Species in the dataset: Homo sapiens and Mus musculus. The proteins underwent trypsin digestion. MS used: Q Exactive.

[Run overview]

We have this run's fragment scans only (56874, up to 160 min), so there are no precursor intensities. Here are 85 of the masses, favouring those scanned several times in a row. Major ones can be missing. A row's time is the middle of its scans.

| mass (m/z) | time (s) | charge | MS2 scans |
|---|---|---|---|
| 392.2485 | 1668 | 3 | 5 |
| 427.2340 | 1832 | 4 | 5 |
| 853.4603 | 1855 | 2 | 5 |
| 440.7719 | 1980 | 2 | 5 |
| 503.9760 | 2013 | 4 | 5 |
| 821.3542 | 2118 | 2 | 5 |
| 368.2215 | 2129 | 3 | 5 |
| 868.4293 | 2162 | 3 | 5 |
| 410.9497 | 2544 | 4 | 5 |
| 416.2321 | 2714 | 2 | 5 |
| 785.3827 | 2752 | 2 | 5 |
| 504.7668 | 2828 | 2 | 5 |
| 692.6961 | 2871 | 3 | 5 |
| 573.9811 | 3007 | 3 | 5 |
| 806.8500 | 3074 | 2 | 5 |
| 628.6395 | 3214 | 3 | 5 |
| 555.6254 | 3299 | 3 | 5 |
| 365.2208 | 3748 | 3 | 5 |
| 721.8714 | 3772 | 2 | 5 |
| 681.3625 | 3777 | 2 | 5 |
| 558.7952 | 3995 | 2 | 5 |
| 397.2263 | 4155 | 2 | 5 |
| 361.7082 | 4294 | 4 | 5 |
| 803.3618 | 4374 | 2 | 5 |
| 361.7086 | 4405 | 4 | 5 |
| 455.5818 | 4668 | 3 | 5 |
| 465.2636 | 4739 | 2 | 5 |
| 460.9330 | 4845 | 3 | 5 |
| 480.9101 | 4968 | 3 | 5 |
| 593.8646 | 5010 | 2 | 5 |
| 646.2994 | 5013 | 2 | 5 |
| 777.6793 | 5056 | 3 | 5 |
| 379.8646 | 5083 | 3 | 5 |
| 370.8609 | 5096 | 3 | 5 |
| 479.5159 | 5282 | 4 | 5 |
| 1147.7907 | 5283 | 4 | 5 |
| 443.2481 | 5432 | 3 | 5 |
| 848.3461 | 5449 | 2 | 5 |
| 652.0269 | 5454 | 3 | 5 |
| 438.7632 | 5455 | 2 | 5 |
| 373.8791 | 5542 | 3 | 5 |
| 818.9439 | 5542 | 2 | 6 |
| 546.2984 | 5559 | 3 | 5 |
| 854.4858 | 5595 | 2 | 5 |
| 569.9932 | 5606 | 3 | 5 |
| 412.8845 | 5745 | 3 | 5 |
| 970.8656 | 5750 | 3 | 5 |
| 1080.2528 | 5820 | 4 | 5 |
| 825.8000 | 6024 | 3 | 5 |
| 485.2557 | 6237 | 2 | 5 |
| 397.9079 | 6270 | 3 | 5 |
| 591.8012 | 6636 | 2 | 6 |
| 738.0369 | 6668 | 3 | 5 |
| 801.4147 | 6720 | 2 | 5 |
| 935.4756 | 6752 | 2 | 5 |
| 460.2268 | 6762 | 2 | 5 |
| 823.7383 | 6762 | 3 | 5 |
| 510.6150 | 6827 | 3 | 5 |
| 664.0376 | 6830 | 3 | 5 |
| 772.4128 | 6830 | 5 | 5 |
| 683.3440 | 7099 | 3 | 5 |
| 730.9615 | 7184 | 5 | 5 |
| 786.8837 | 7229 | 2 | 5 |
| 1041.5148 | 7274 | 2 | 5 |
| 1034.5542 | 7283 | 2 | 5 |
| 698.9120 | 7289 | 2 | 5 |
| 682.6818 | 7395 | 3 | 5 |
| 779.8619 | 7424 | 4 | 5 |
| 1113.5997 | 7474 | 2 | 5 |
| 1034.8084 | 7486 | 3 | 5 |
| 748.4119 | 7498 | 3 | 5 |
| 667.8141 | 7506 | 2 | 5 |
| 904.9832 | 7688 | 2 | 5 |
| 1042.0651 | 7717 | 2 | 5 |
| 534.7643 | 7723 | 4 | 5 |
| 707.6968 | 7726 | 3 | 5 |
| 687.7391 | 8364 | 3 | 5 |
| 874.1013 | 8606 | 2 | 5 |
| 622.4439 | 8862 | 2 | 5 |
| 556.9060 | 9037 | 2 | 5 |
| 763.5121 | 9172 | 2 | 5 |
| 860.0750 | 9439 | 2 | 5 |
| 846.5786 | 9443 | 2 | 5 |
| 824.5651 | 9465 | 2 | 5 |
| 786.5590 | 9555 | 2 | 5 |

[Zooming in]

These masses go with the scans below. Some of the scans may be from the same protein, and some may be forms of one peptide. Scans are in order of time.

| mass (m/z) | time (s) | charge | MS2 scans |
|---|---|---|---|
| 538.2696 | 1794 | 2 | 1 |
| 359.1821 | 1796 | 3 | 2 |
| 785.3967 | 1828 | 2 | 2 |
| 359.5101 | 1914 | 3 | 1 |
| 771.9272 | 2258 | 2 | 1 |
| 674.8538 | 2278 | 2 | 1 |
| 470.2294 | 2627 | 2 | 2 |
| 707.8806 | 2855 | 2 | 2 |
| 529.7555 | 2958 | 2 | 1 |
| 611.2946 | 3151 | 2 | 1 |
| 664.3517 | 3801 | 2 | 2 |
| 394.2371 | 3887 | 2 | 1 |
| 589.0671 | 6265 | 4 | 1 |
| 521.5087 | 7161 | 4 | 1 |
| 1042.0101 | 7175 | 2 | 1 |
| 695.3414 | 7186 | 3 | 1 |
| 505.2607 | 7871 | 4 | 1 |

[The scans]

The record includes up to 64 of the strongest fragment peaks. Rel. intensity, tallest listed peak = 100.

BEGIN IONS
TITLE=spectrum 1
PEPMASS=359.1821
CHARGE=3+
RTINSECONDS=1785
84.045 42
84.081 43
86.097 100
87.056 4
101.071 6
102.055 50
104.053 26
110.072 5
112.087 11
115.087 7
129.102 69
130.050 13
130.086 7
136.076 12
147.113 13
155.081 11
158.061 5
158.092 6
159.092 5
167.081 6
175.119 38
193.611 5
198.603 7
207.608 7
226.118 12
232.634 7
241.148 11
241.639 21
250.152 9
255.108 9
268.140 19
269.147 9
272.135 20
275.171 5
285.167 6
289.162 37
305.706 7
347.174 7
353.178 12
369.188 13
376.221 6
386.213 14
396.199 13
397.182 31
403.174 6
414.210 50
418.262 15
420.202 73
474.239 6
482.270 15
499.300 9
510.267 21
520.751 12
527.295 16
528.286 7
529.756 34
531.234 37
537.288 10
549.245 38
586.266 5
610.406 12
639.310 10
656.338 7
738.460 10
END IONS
Best candidate: QREIEMNR
Conf.: confident
Peak labels: 175.119 y1+ | 289.162 y2+ | 420.202 y3+ | 549.245 y4+ | 474.239 y7++ | 285.167 b2+ | 414.210 b3+ | 207.608 b3++ | 527.295 b4+ | 656.338 b5+ | 158.092 y1-NH3+ | 272.135 y2-NH3+ | 403.174 y3-NH3+ | 531.234 y4-H2O+ | 268.140 b2-NH3+ | 396.199 b3-H2O+ | 397.182 b3-NH3+ | 198.603 b3-H2O++ | 510.267 b4-NH3+ | 639.310 b5-NH3+ | 101.071 a1+ | 386.213 a3+ | 499.300 a4+ | 353.178 prec-H2O+++ | 84.045 imm. E-H2O | 86.097 imm. L/I | 87.056 imm. N | 102.055 imm. E | 104.053 imm. M | 112.087 imm. R-NH3

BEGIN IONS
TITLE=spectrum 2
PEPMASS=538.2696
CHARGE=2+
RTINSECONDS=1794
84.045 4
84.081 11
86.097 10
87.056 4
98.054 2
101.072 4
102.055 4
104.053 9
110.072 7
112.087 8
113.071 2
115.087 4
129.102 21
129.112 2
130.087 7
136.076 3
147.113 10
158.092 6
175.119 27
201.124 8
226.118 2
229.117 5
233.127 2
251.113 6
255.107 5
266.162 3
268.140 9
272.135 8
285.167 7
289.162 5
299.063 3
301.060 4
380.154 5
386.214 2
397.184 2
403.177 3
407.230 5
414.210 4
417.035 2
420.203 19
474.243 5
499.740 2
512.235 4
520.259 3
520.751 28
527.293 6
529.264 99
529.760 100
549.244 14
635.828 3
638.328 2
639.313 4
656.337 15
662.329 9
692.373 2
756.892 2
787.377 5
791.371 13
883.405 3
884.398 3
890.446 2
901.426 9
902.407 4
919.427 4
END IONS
Same neutral mass as scan 1, at another charge and at about the same time. The peaks in common include that scan's b3+, b4+, b5+, y1+, y2+, y3+, y4+ and y7++.
Best candidate: QREIEMNR
Conf.: confident
Peak labels: 175.119 y1+ | 289.162 y2+ | 420.203 y3+ | 549.244 y4+ | 662.329 y5+ | 791.371 y6+ | 474.243 y7++ | 285.167 b2+ | 414.210 b3+ | 527.293 b4+ | 656.337 b5+ | 787.377 b6+ | 901.426 b7+ | 158.092 y1-NH3+ | 272.135 y2-NH3+ | 403.177 y3-NH3+ | 268.140 b2-NH3+ | 397.184 b3-NH3+ | 638.328 b5-H2O+ | 639.313 b5-NH3+ | 883.405 b7-H2O+ | 884.398 b7-NH3+ | 101.072 a1+ | 386.214 a3+ | 529.264 prec-H2O++ | 529.760 prec-NH3++ | 84.045 imm. E-H2O | 86.097 imm. L/I | 87.056 imm. N | 102.055 imm. E | 104.053 imm. M | 112.087 imm. R-NH3

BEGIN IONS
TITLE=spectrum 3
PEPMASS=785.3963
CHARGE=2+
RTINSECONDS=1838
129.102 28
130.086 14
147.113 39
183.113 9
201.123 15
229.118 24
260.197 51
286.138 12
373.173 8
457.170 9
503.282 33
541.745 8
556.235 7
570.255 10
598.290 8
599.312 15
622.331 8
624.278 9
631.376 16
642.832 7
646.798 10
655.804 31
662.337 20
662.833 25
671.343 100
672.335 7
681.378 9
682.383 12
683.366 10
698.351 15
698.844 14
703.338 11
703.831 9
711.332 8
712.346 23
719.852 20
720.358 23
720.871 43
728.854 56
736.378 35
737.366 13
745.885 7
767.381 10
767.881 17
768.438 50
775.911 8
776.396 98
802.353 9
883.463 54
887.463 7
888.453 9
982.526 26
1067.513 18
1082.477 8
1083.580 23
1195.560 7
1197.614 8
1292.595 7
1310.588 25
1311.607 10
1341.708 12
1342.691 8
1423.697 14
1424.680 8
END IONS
Best candidate: IDGSNTVDHKNEIK
Conf.: confident
Peak labels: 147.113 y1+ | 260.197 y2+ | 503.282 y4+ | 631.376 y5+ | 768.438 y6+ | 883.463 y7+ | 982.526 y8+ | 1083.580 y9+ | 1197.614 y10+ | 599.312 y10++ | 642.832 y11++ | 671.343 y12++ | 728.854 y13++ | 229.118 b2+ | 286.138 b3+ | 373.173 b4+ | 802.353 b8+ | 1067.513 b10+ | 1310.588 b12+ | 655.804 b12++ | 1423.697 b13+ | 712.346 b13++ | 129.102 y1-H2O+ | 130.086 y1-NH3+ | 662.337 y12-H2O++ | 662.833 y12-NH3++ | 719.852 y13-H2O++ | 570.255 b6-H2O+ | 1292.595 b12-H2O+ | 646.798 b12-H2O++ | 703.338 b13-H2O++ | 703.831 b13-NH3++ | 201.123 a2+ | 776.396 prec-H2O++ | 720.358 y13-H2O++ M+1

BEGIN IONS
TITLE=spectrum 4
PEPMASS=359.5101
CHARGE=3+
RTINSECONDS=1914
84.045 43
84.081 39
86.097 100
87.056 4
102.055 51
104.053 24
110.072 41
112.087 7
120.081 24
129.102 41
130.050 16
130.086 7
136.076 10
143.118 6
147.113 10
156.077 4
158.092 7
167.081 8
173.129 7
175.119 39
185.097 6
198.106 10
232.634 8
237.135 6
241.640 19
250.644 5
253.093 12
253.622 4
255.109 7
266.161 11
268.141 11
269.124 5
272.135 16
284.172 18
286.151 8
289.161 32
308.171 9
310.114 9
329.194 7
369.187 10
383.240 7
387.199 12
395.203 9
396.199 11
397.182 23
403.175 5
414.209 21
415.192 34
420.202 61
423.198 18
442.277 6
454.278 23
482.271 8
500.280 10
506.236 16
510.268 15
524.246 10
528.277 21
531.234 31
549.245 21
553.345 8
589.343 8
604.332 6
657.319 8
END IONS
Relative to scan 2, this peptide measures about 0.98 Da heavier. Shared peaks include that scan's y1+, y2+, y3+ and y4+. Moved by the same mass: scan 2's b2+ to 286.151, b3+ to 415.192, b4+ to 528.277, b5+ to 657.319.
Best candidate: Q[Deamidated]REIEMNR
Conf.: fairly confident
Peak labels: 175.119 y1+ | 289.161 y2+ | 420.202 y3+ | 549.245 y4+ | 286.151 b2+ | 415.192 b3+ | 528.277 b4+ | 657.319 b5+ | 158.092 y1-NH3+ | 272.135 y2-NH3+ | 403.175 y3-NH3+ | 531.234 y4-H2O+ | 268.141 b2-H2O+ | 269.124 b2-NH3+ | 397.182 b3-H2O+ | 510.268 b4-H2O+ | 102.055 a1+ | 387.199 a3+ | 500.280 a4+ | 84.045 imm. E-H2O | 86.097 imm. L/I | 87.056 imm. N | 104.053 imm. M | 112.087 imm. R-NH3

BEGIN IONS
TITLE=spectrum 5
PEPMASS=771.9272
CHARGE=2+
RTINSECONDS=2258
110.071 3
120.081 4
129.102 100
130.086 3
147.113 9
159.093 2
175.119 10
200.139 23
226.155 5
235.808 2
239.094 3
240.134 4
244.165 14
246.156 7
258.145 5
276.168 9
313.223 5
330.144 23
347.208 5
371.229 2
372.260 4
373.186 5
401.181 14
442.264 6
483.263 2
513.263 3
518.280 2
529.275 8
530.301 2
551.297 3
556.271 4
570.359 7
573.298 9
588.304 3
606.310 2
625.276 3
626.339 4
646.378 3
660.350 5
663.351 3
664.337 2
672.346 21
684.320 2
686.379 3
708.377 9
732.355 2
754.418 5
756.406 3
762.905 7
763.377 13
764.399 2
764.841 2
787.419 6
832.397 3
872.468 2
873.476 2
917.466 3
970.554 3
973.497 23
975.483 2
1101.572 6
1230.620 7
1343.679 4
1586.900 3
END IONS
Best candidate: KAIEKGETLPTEAR
Conf.: confident
Peak labels: 175.119 y1+ | 246.156 y2+ | 573.298 y5+ | 686.379 y6+ | 973.497 y9+ | 551.297 y10++ | 1230.620 y11+ | 200.139 b2+ | 313.223 b3+ | 442.264 b4+ | 570.359 b5+ | 970.554 b9+ | 556.271 y5-NH3+ | 663.351 y12-H2O++ | 371.229 int IEK

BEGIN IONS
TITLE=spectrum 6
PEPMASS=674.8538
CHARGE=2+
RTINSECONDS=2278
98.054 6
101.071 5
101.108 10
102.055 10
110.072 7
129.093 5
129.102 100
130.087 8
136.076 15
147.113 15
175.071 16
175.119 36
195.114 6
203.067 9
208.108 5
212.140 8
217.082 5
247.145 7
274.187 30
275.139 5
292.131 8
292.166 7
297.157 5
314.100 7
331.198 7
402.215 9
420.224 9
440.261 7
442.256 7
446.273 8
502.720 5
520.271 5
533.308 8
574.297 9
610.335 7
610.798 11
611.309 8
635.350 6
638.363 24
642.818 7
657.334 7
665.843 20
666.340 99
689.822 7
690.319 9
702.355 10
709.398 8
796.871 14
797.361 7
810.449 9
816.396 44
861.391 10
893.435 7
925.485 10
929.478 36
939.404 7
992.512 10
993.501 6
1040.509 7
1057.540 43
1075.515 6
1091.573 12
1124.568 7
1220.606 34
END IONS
Best candidate: KYQINQNGEVR
Conf.: confident
Peak labels: 175.119 y1+ | 274.187 y2+ | 574.297 y5+ | 702.355 y6+ | 816.396 y7+ | 929.478 y8+ | 1057.540 y9+ | 1220.606 y10+ | 610.798 y10++ | 292.166 b2+ | 420.224 b3+ | 533.308 b4+ | 1075.515 b9+ | 1040.509 y9-NH3+ | 520.271 y9-H2O++ | 275.139 b2-NH3+ | 402.215 b3-H2O+ | 101.108 a1+ | 665.843 prec-H2O++ | 666.340 prec-NH3++ | 292.131 int YQ | 101.071 imm. Q | 102.055 imm. E | 136.076 imm. Y

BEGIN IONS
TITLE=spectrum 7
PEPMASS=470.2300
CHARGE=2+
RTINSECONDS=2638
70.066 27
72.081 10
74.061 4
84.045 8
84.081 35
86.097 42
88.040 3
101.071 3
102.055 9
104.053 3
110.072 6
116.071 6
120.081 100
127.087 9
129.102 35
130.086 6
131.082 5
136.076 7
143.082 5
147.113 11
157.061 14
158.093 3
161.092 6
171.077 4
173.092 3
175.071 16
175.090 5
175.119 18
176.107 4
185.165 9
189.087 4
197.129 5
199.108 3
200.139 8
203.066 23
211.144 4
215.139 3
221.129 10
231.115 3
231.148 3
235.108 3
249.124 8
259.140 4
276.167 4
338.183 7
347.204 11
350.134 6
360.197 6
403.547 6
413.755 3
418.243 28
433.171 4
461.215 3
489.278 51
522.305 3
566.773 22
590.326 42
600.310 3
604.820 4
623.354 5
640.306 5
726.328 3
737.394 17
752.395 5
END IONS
Best candidate: DSFSNITR
Conf.: leaning
Peak labels: 175.119 y1+ | 276.167 y2+ | 590.326 y5+ | 737.394 y6+ | 203.066 b2+ | 350.134 b3+ | 158.093 y1-NH3+ | 259.140 y2-NH3+ | 360.197 y6-H2O++ | 88.040 a1+ | 175.071 a2+ | 74.061 imm. T | 86.097 imm. L/I | 120.081 imm. F

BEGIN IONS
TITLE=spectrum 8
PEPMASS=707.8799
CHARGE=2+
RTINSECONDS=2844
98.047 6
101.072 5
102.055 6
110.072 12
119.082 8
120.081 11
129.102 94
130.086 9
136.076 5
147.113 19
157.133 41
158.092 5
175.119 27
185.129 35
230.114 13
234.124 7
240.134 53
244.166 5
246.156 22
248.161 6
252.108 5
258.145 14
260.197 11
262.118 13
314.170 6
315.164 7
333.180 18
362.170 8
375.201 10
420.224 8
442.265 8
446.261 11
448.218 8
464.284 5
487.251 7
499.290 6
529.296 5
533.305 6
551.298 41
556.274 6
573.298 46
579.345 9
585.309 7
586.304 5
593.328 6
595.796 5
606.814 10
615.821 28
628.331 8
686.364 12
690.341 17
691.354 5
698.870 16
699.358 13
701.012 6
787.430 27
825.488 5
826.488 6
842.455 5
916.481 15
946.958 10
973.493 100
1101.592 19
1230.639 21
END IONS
Against scan 5, the neutral mass is about 128.09 Da lighter. Recurring here: scan 5's y1+, y2+, y5+, y9+, y10++ and y11+. Moved by the same mass: that scan's b3+ to 185.129 (b2+ here), b4+ to 314.170 (b3+ here), b5+ to 442.265 (b4+ here), b9+ to 842.455 (b8+ here).
Best candidate: AIEKGETLPTEAR
Conf.: confident
Peak labels: 175.119 y1+ | 246.156 y2+ | 375.201 y3+ | 573.298 y5+ | 787.430 y7+ | 916.481 y8+ | 973.493 y9+ | 487.251 y9++ | 1101.592 y10+ | 551.298 y10++ | 1230.639 y11+ | 615.821 y11++ | 185.129 b2+ | 314.170 b3+ | 442.265 b4+ | 499.290 b5+ | 628.331 b6+ | 842.455 b8+ | 585.309 b11++ | 158.092 y1-NH3+ | 556.274 y5-NH3+ | 606.814 y11-H2O++ | 157.133 a2+ | 698.870 prec-H2O++ | 699.358 prec-NH3++ | 240.134 int EK-H2O | 258.145 int EK | 315.164 int EKG | 102.055 imm. E

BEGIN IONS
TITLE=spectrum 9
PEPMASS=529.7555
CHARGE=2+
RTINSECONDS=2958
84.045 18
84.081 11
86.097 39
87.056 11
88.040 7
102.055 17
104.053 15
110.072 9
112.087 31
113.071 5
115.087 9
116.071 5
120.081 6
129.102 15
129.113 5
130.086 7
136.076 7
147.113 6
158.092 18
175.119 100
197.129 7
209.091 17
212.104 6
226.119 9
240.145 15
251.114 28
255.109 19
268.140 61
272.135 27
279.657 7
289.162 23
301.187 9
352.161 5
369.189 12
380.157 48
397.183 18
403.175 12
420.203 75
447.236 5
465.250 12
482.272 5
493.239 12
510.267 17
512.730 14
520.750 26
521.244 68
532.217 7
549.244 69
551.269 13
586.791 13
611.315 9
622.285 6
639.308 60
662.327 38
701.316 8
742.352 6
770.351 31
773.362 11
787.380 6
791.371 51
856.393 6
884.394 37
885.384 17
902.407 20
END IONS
Against scan 1, the neutral mass is about 17.03 Da lighter. Shared peaks include that scan's y1+, y2+, y3+ and y4+. Shifted by that mass: that scan's b2+ to 268.140, b3+ to 397.183, b4+ to 510.267, b5+ to 639.308.
Best candidate: [Gln->pyro-Glu]-QREIEMNR
Conf.: confident
Peak labels: 175.119 y1+ | 289.162 y2+ | 420.203 y3+ | 549.244 y4+ | 662.327 y5+ | 791.371 y6+ | 268.140 b2+ | 397.183 b3+ | 510.267 b4+ | 639.308 b5+ | 770.351 b6+ | 884.394 b7+ | 158.092 y1-NH3+ | 272.135 y2-NH3+ | 403.175 y3-NH3+ | 532.217 y4-NH3+ | 773.362 y6-H2O+ | 251.114 b2-NH3+ | 380.157 b3-NH3+ | 493.239 b4-NH3+ | 622.285 b5-NH3+ | 84.045 a1+ | 240.145 a2+ | 369.189 a3+ | 482.272 a4+ | 611.315 a5+ | 742.352 a6+ | 856.393 a7+ | 520.750 prec-H2O++ | 521.244 prec-NH3++ | 86.097 imm. L/I | 87.056 imm. N | 102.055 imm. E | 104.053 imm. M | 112.087 imm. R-NH3 | 129.113 imm. R

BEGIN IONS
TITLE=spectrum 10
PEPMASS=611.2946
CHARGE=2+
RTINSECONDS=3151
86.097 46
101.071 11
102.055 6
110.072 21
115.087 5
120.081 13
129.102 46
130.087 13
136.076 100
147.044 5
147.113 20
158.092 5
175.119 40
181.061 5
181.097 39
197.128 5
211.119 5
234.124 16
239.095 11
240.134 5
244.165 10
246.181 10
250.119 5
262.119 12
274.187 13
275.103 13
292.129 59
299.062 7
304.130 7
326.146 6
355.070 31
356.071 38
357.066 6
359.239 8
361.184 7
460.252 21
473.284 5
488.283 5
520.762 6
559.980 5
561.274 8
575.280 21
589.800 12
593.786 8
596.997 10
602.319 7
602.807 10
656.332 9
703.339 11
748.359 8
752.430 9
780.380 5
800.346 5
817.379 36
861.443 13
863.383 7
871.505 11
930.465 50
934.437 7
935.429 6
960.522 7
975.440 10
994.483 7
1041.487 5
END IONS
Best candidate: YQINQN[Deamidated]GEVR
Conf.: confident
Peak labels: 175.119 y1+ | 274.187 y2+ | 460.252 y4+ | 575.280 y5+ | 703.339 y6+ | 817.379 y7+ | 930.465 y8+ | 292.129 b2+ | 158.092 y1-NH3+ | 520.762 y9-H2O++ | 275.103 b2-NH3+ | 86.097 imm. L/I | 101.071 imm. Q | 102.055 imm. E | 136.076 imm. Y

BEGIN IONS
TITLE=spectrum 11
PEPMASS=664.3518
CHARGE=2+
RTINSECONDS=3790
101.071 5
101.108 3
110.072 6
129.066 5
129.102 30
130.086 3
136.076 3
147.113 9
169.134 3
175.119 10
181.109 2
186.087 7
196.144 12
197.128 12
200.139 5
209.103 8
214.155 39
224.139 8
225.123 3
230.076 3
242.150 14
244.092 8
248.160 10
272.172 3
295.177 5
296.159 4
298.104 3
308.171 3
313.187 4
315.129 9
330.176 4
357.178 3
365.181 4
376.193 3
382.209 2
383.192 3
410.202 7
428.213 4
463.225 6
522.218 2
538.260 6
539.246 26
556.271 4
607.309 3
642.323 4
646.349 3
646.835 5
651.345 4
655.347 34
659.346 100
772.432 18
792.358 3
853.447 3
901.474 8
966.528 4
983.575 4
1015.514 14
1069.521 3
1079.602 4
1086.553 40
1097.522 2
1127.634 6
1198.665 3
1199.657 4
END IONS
Best candidate: QIANEIPVSSNR
Conf.: confident
Peak labels: 175.119 y1+ | 376.193 y3+ | 463.225 y4+ | 659.346 y6+ | 330.176 y6++ | 772.432 y7+ | 901.474 y8+ | 1015.514 y9+ | 1086.553 y10+ | 242.150 b2+ | 313.187 b3+ | 556.271 b5+ | 642.323 y6-NH3+ | 1069.521 y10-NH3+ | 224.139 b2-H2O+ | 225.123 b2-NH3+ | 295.177 b3-H2O+ | 296.159 b3-NH3+ | 410.202 b4-NH3+ | 538.260 b5-H2O+ | 539.246 b5-NH3+ | 651.345 b6-H2O+ | 101.071 a1+ | 214.155 a2+ | 655.347 prec-H2O++ | 169.134 int PV-CO | 186.087 int AN | 197.128 int PV | 244.092 int NE | 315.129 int ANE | 357.178 int NEI | 428.213 int IANE

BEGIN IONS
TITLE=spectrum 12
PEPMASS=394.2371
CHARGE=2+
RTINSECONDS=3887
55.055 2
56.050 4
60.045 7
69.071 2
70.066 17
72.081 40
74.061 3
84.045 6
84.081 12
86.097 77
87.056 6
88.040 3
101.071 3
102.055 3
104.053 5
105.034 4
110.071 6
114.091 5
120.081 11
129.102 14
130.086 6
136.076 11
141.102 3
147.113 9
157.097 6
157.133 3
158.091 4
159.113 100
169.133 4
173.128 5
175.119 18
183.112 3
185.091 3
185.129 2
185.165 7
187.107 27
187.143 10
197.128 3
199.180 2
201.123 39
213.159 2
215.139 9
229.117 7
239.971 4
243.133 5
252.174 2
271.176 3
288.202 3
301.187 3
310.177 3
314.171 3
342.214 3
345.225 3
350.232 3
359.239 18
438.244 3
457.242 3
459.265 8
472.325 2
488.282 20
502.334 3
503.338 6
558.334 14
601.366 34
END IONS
Best candidate: SVLEALR
Conf.: leaning
Could also be: SVLEAIR - doubtful
The I/L forms fit the peaks equally well.
Peak labels (best match): 175.119 y1+ | 288.202 y2+ | 359.239 y3+ | 488.282 y4+ | 601.366 y5+ | 301.187 y5++ | 187.107 b2+ | 158.091 y1-NH3+ | 271.176 y2-NH3+ | 342.214 y3-NH3+ | 60.045 a1+ | 159.113 a2+ | 157.133 int AL-CO | 185.129 int AL | 185.165 int VL-CO | 213.159 int VL | 215.139 int LE-CO | 243.133 int LE | 314.171 int LEA | 72.081 imm. V | 84.045 imm. E-H2O | 86.097 imm. L/I | 102.055 imm. E

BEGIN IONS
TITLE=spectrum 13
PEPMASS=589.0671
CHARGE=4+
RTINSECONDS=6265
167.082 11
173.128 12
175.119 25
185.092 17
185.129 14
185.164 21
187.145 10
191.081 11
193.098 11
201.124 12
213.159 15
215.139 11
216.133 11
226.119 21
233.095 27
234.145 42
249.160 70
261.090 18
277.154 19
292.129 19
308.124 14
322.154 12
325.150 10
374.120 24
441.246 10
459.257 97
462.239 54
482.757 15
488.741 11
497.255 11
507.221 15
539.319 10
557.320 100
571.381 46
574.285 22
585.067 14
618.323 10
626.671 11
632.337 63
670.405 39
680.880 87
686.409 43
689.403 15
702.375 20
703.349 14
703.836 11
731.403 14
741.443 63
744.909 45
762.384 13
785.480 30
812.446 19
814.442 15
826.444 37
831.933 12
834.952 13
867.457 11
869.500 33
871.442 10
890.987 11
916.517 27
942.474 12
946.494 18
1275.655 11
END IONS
Best candidate: FFRIPFIRPADQYKDPQSK
Conf.: fairly confident
Peak labels: 234.145 y2+ | 459.257 y4+ | 574.285 y5+ | 702.375 y6+ | 497.255 y8++ | 539.319 b8++ | 680.880 b11++ | 744.909 b12++ | 826.444 b13++ | 632.337 b15+++ | 216.133 y2-H2O+ | 441.246 y4-H2O+ | 488.741 y8-NH3++

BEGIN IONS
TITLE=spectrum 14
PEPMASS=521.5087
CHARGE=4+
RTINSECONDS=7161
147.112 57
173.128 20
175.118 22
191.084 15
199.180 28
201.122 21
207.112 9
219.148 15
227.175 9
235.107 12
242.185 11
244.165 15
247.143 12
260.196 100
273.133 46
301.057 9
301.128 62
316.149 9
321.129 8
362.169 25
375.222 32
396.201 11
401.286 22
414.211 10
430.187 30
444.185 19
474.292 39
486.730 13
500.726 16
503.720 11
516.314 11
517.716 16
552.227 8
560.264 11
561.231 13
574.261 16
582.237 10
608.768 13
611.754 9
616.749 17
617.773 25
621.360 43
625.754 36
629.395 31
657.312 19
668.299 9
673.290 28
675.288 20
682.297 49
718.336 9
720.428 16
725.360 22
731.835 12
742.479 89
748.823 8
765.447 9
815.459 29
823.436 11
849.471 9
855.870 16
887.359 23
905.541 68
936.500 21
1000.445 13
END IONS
Best candidate: LSDFDREHFSEVFVDLK
Conf.: confident
Peak labels: 147.112 y1+ | 260.196 y2+ | 375.222 y3+ | 474.292 y4+ | 621.360 y5+ | 720.428 y6+ | 849.471 y7+ | 936.500 y8+ | 657.312 y16+++ | 201.122 b2+ | 316.149 b3+ | 1000.445 b8+ | 500.726 b8++ | 574.261 b9++ | 617.773 b10++ | 682.297 b11++ | 731.835 b12++ | 242.185 y2-H2O+ | 608.768 b10-H2O++ | 673.290 b11-H2O++ | 173.128 a2+ | 362.169 int FVD

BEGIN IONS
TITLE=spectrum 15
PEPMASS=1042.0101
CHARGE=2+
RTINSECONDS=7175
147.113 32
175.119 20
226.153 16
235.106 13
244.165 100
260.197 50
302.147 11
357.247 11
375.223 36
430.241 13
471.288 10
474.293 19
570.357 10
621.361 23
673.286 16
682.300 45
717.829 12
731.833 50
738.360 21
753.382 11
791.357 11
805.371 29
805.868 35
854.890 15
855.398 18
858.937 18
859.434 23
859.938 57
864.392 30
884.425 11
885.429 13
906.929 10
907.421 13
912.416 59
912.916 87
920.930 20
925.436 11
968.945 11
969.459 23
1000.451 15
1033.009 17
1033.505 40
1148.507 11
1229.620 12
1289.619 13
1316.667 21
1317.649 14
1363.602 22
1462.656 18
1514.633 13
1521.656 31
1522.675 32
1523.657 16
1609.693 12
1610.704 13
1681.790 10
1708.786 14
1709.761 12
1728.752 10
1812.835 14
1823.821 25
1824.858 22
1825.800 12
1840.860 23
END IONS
Same neutral mass as scan 14, in a different charge state and at about the same time. Shared peaks include scan 14's b8+, b11++, b12++, y1+, y2+, y3+, y4+ and y5+.
Best candidate: LSDFDREHFSEVFVDLK
Conf.: confident
Peak labels: 147.113 y1+ | 260.197 y2+ | 375.223 y3+ | 474.293 y4+ | 621.361 y5+ | 753.382 y12++ | 884.425 y14++ | 1000.451 b8+ | 1363.602 b11+ | 682.300 b11++ | 1462.656 b12+ | 731.833 b12++ | 805.371 b13++ | 1708.786 b14+ | 854.890 b14++ | 1823.821 b15+ | 912.416 b15++ | 968.945 b16++ | 673.286 b11-H2O++ | 1033.009 prec-H2O++ | 1033.505 prec-NH3++ | 805.868 b13++ M+1 | 855.398 b14++ M+1 | 912.916 b15++ M+1

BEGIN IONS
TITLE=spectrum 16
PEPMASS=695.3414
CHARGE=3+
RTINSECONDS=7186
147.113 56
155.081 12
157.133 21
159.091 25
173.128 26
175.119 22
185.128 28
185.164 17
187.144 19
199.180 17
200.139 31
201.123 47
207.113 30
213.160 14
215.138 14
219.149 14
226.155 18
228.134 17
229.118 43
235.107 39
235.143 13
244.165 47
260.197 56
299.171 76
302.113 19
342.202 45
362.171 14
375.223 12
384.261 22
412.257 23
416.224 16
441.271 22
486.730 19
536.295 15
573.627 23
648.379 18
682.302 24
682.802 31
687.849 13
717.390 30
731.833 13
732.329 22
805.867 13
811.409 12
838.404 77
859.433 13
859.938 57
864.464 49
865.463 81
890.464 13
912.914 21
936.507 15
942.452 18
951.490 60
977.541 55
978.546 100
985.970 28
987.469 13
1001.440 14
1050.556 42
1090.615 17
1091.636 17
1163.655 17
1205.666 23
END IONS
Best candidate: LSDFDR[Deamidated]EHFSEVFVDLK
Conf.: doubtful
Peak labels: 147.113 y1+ | 260.197 y2+ | 375.223 y3+ | 936.507 y8+ | 811.409 y13++ | 942.452 y15++ | 985.970 y16++ | 201.123 b2+ | 1001.440 b8+ | 682.802 b11++ | 732.329 b12++ | 805.867 b13++ | 912.914 b15++ | 173.128 a2+

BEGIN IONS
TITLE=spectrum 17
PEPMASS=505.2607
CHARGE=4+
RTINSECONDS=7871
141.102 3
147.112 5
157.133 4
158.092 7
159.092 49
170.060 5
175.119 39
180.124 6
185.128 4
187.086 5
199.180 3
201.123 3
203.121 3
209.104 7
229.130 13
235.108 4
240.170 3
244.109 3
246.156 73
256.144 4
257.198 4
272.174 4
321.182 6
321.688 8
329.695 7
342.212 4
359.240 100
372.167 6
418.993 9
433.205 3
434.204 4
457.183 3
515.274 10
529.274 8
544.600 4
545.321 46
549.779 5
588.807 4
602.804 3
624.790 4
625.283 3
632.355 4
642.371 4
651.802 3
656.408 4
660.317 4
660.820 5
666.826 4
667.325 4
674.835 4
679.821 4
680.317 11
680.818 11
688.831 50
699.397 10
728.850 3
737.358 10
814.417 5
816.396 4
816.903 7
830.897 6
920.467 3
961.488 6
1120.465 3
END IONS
Best candidate: KKGWWYAHFDGPWIAR
Conf.: confident
Peak labels: 175.119 y1+ | 246.156 y2+ | 359.240 y3+ | 180.124 y3++ | 545.321 y4+ | 642.371 y5+ | 321.688 y5++ | 699.397 y6+ | 814.417 y7+ | 961.488 y8+ | 549.779 y9++ | 666.826 y11++ | 257.198 b2+ | 920.467 b7+ | 529.274 b8++ | 602.804 b9++ | 660.317 b10++ | 688.831 b11++ | 737.358 b12++ | 158.092 y1-NH3+ | 229.130 y2-NH3+ | 342.212 y3-NH3+ | 240.170 b2-NH3+ | 651.802 b10-NH3++ | 679.821 b11-H2O++ | 680.317 b11-NH3++ | 728.850 b12-NH3++ | 157.133 int IA-CO | 185.128 int IA | 209.104 int AH | 235.108 int YA | 244.109 int GW | 372.167 int YAH | 457.183 int HFDG | 159.092 imm. W | 660.820 b10++ M+1 | 667.325 y11++ M+1 | 680.818 b11-NH3++ M+1

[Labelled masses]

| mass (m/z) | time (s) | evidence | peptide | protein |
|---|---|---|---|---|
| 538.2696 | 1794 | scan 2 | QREIEMNR | MYO6 |
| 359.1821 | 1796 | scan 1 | QREIEMNR | MYO6 |
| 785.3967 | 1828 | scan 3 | IDGSNTVDHKNEIK | XRN1 |
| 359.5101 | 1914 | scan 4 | Q[Deamidated]REIEMNR | MYO6 |
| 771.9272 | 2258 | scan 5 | KAIEKGETLPTEAR | XRN1 |
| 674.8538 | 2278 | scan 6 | KYQINQNGEVR | XRN1 |
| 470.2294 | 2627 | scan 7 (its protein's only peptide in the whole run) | DSFSNITR (uncertain) | ANKRD36 (or a close relative), if the peptide is right (rests on one peptide) |
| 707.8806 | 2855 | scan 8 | AIEKGETLPTEAR | XRN1 |
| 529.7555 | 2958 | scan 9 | [Gln->pyro-Glu]-QREIEMNR | MYO6 |
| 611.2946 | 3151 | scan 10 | YQINQN[Deamidated]GEVR | XRN1 |
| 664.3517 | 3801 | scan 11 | QIANEIPVSSNR | XRN1 |
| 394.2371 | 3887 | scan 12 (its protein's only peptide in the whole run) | SVLEALR (I or L uncertain) | Atad3a (or a close relative) (rests on one peptide) |
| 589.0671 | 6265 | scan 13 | FFRIPFIRPADQYKDPQSK | MYO6 |
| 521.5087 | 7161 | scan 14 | LSDFDREHFSEVFVDLK | XRN1 |
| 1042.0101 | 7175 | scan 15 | LSDFDREHFSEVFVDLK | XRN1 |
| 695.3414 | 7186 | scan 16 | LSDFDR[Deamidated]EHFSEVFVDLK (only a guess) | XRN1, if the peptide is right |
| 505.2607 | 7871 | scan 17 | KKGWWYAHFDGPWIAR | MYO6 |

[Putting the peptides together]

- Scans 1, 2, 4, 9, 13 and 17: 3 peptides of Unconventional myosin-VI (MYO6, Q9UM54). These scans cover residues 1168-1175 and 1179-1213 of its 1294 residues.
- Scans 3, 5, 6, 8, 10, 11, 14 and 15: 7 peptides of 5'-3' exoribonuclease 1 (XRN1, Q8IZH2). These scans cover residues 114-127, 343-359, 805-815 and 1365-1390 of its 1706 residues. Scan 16 may belong here too.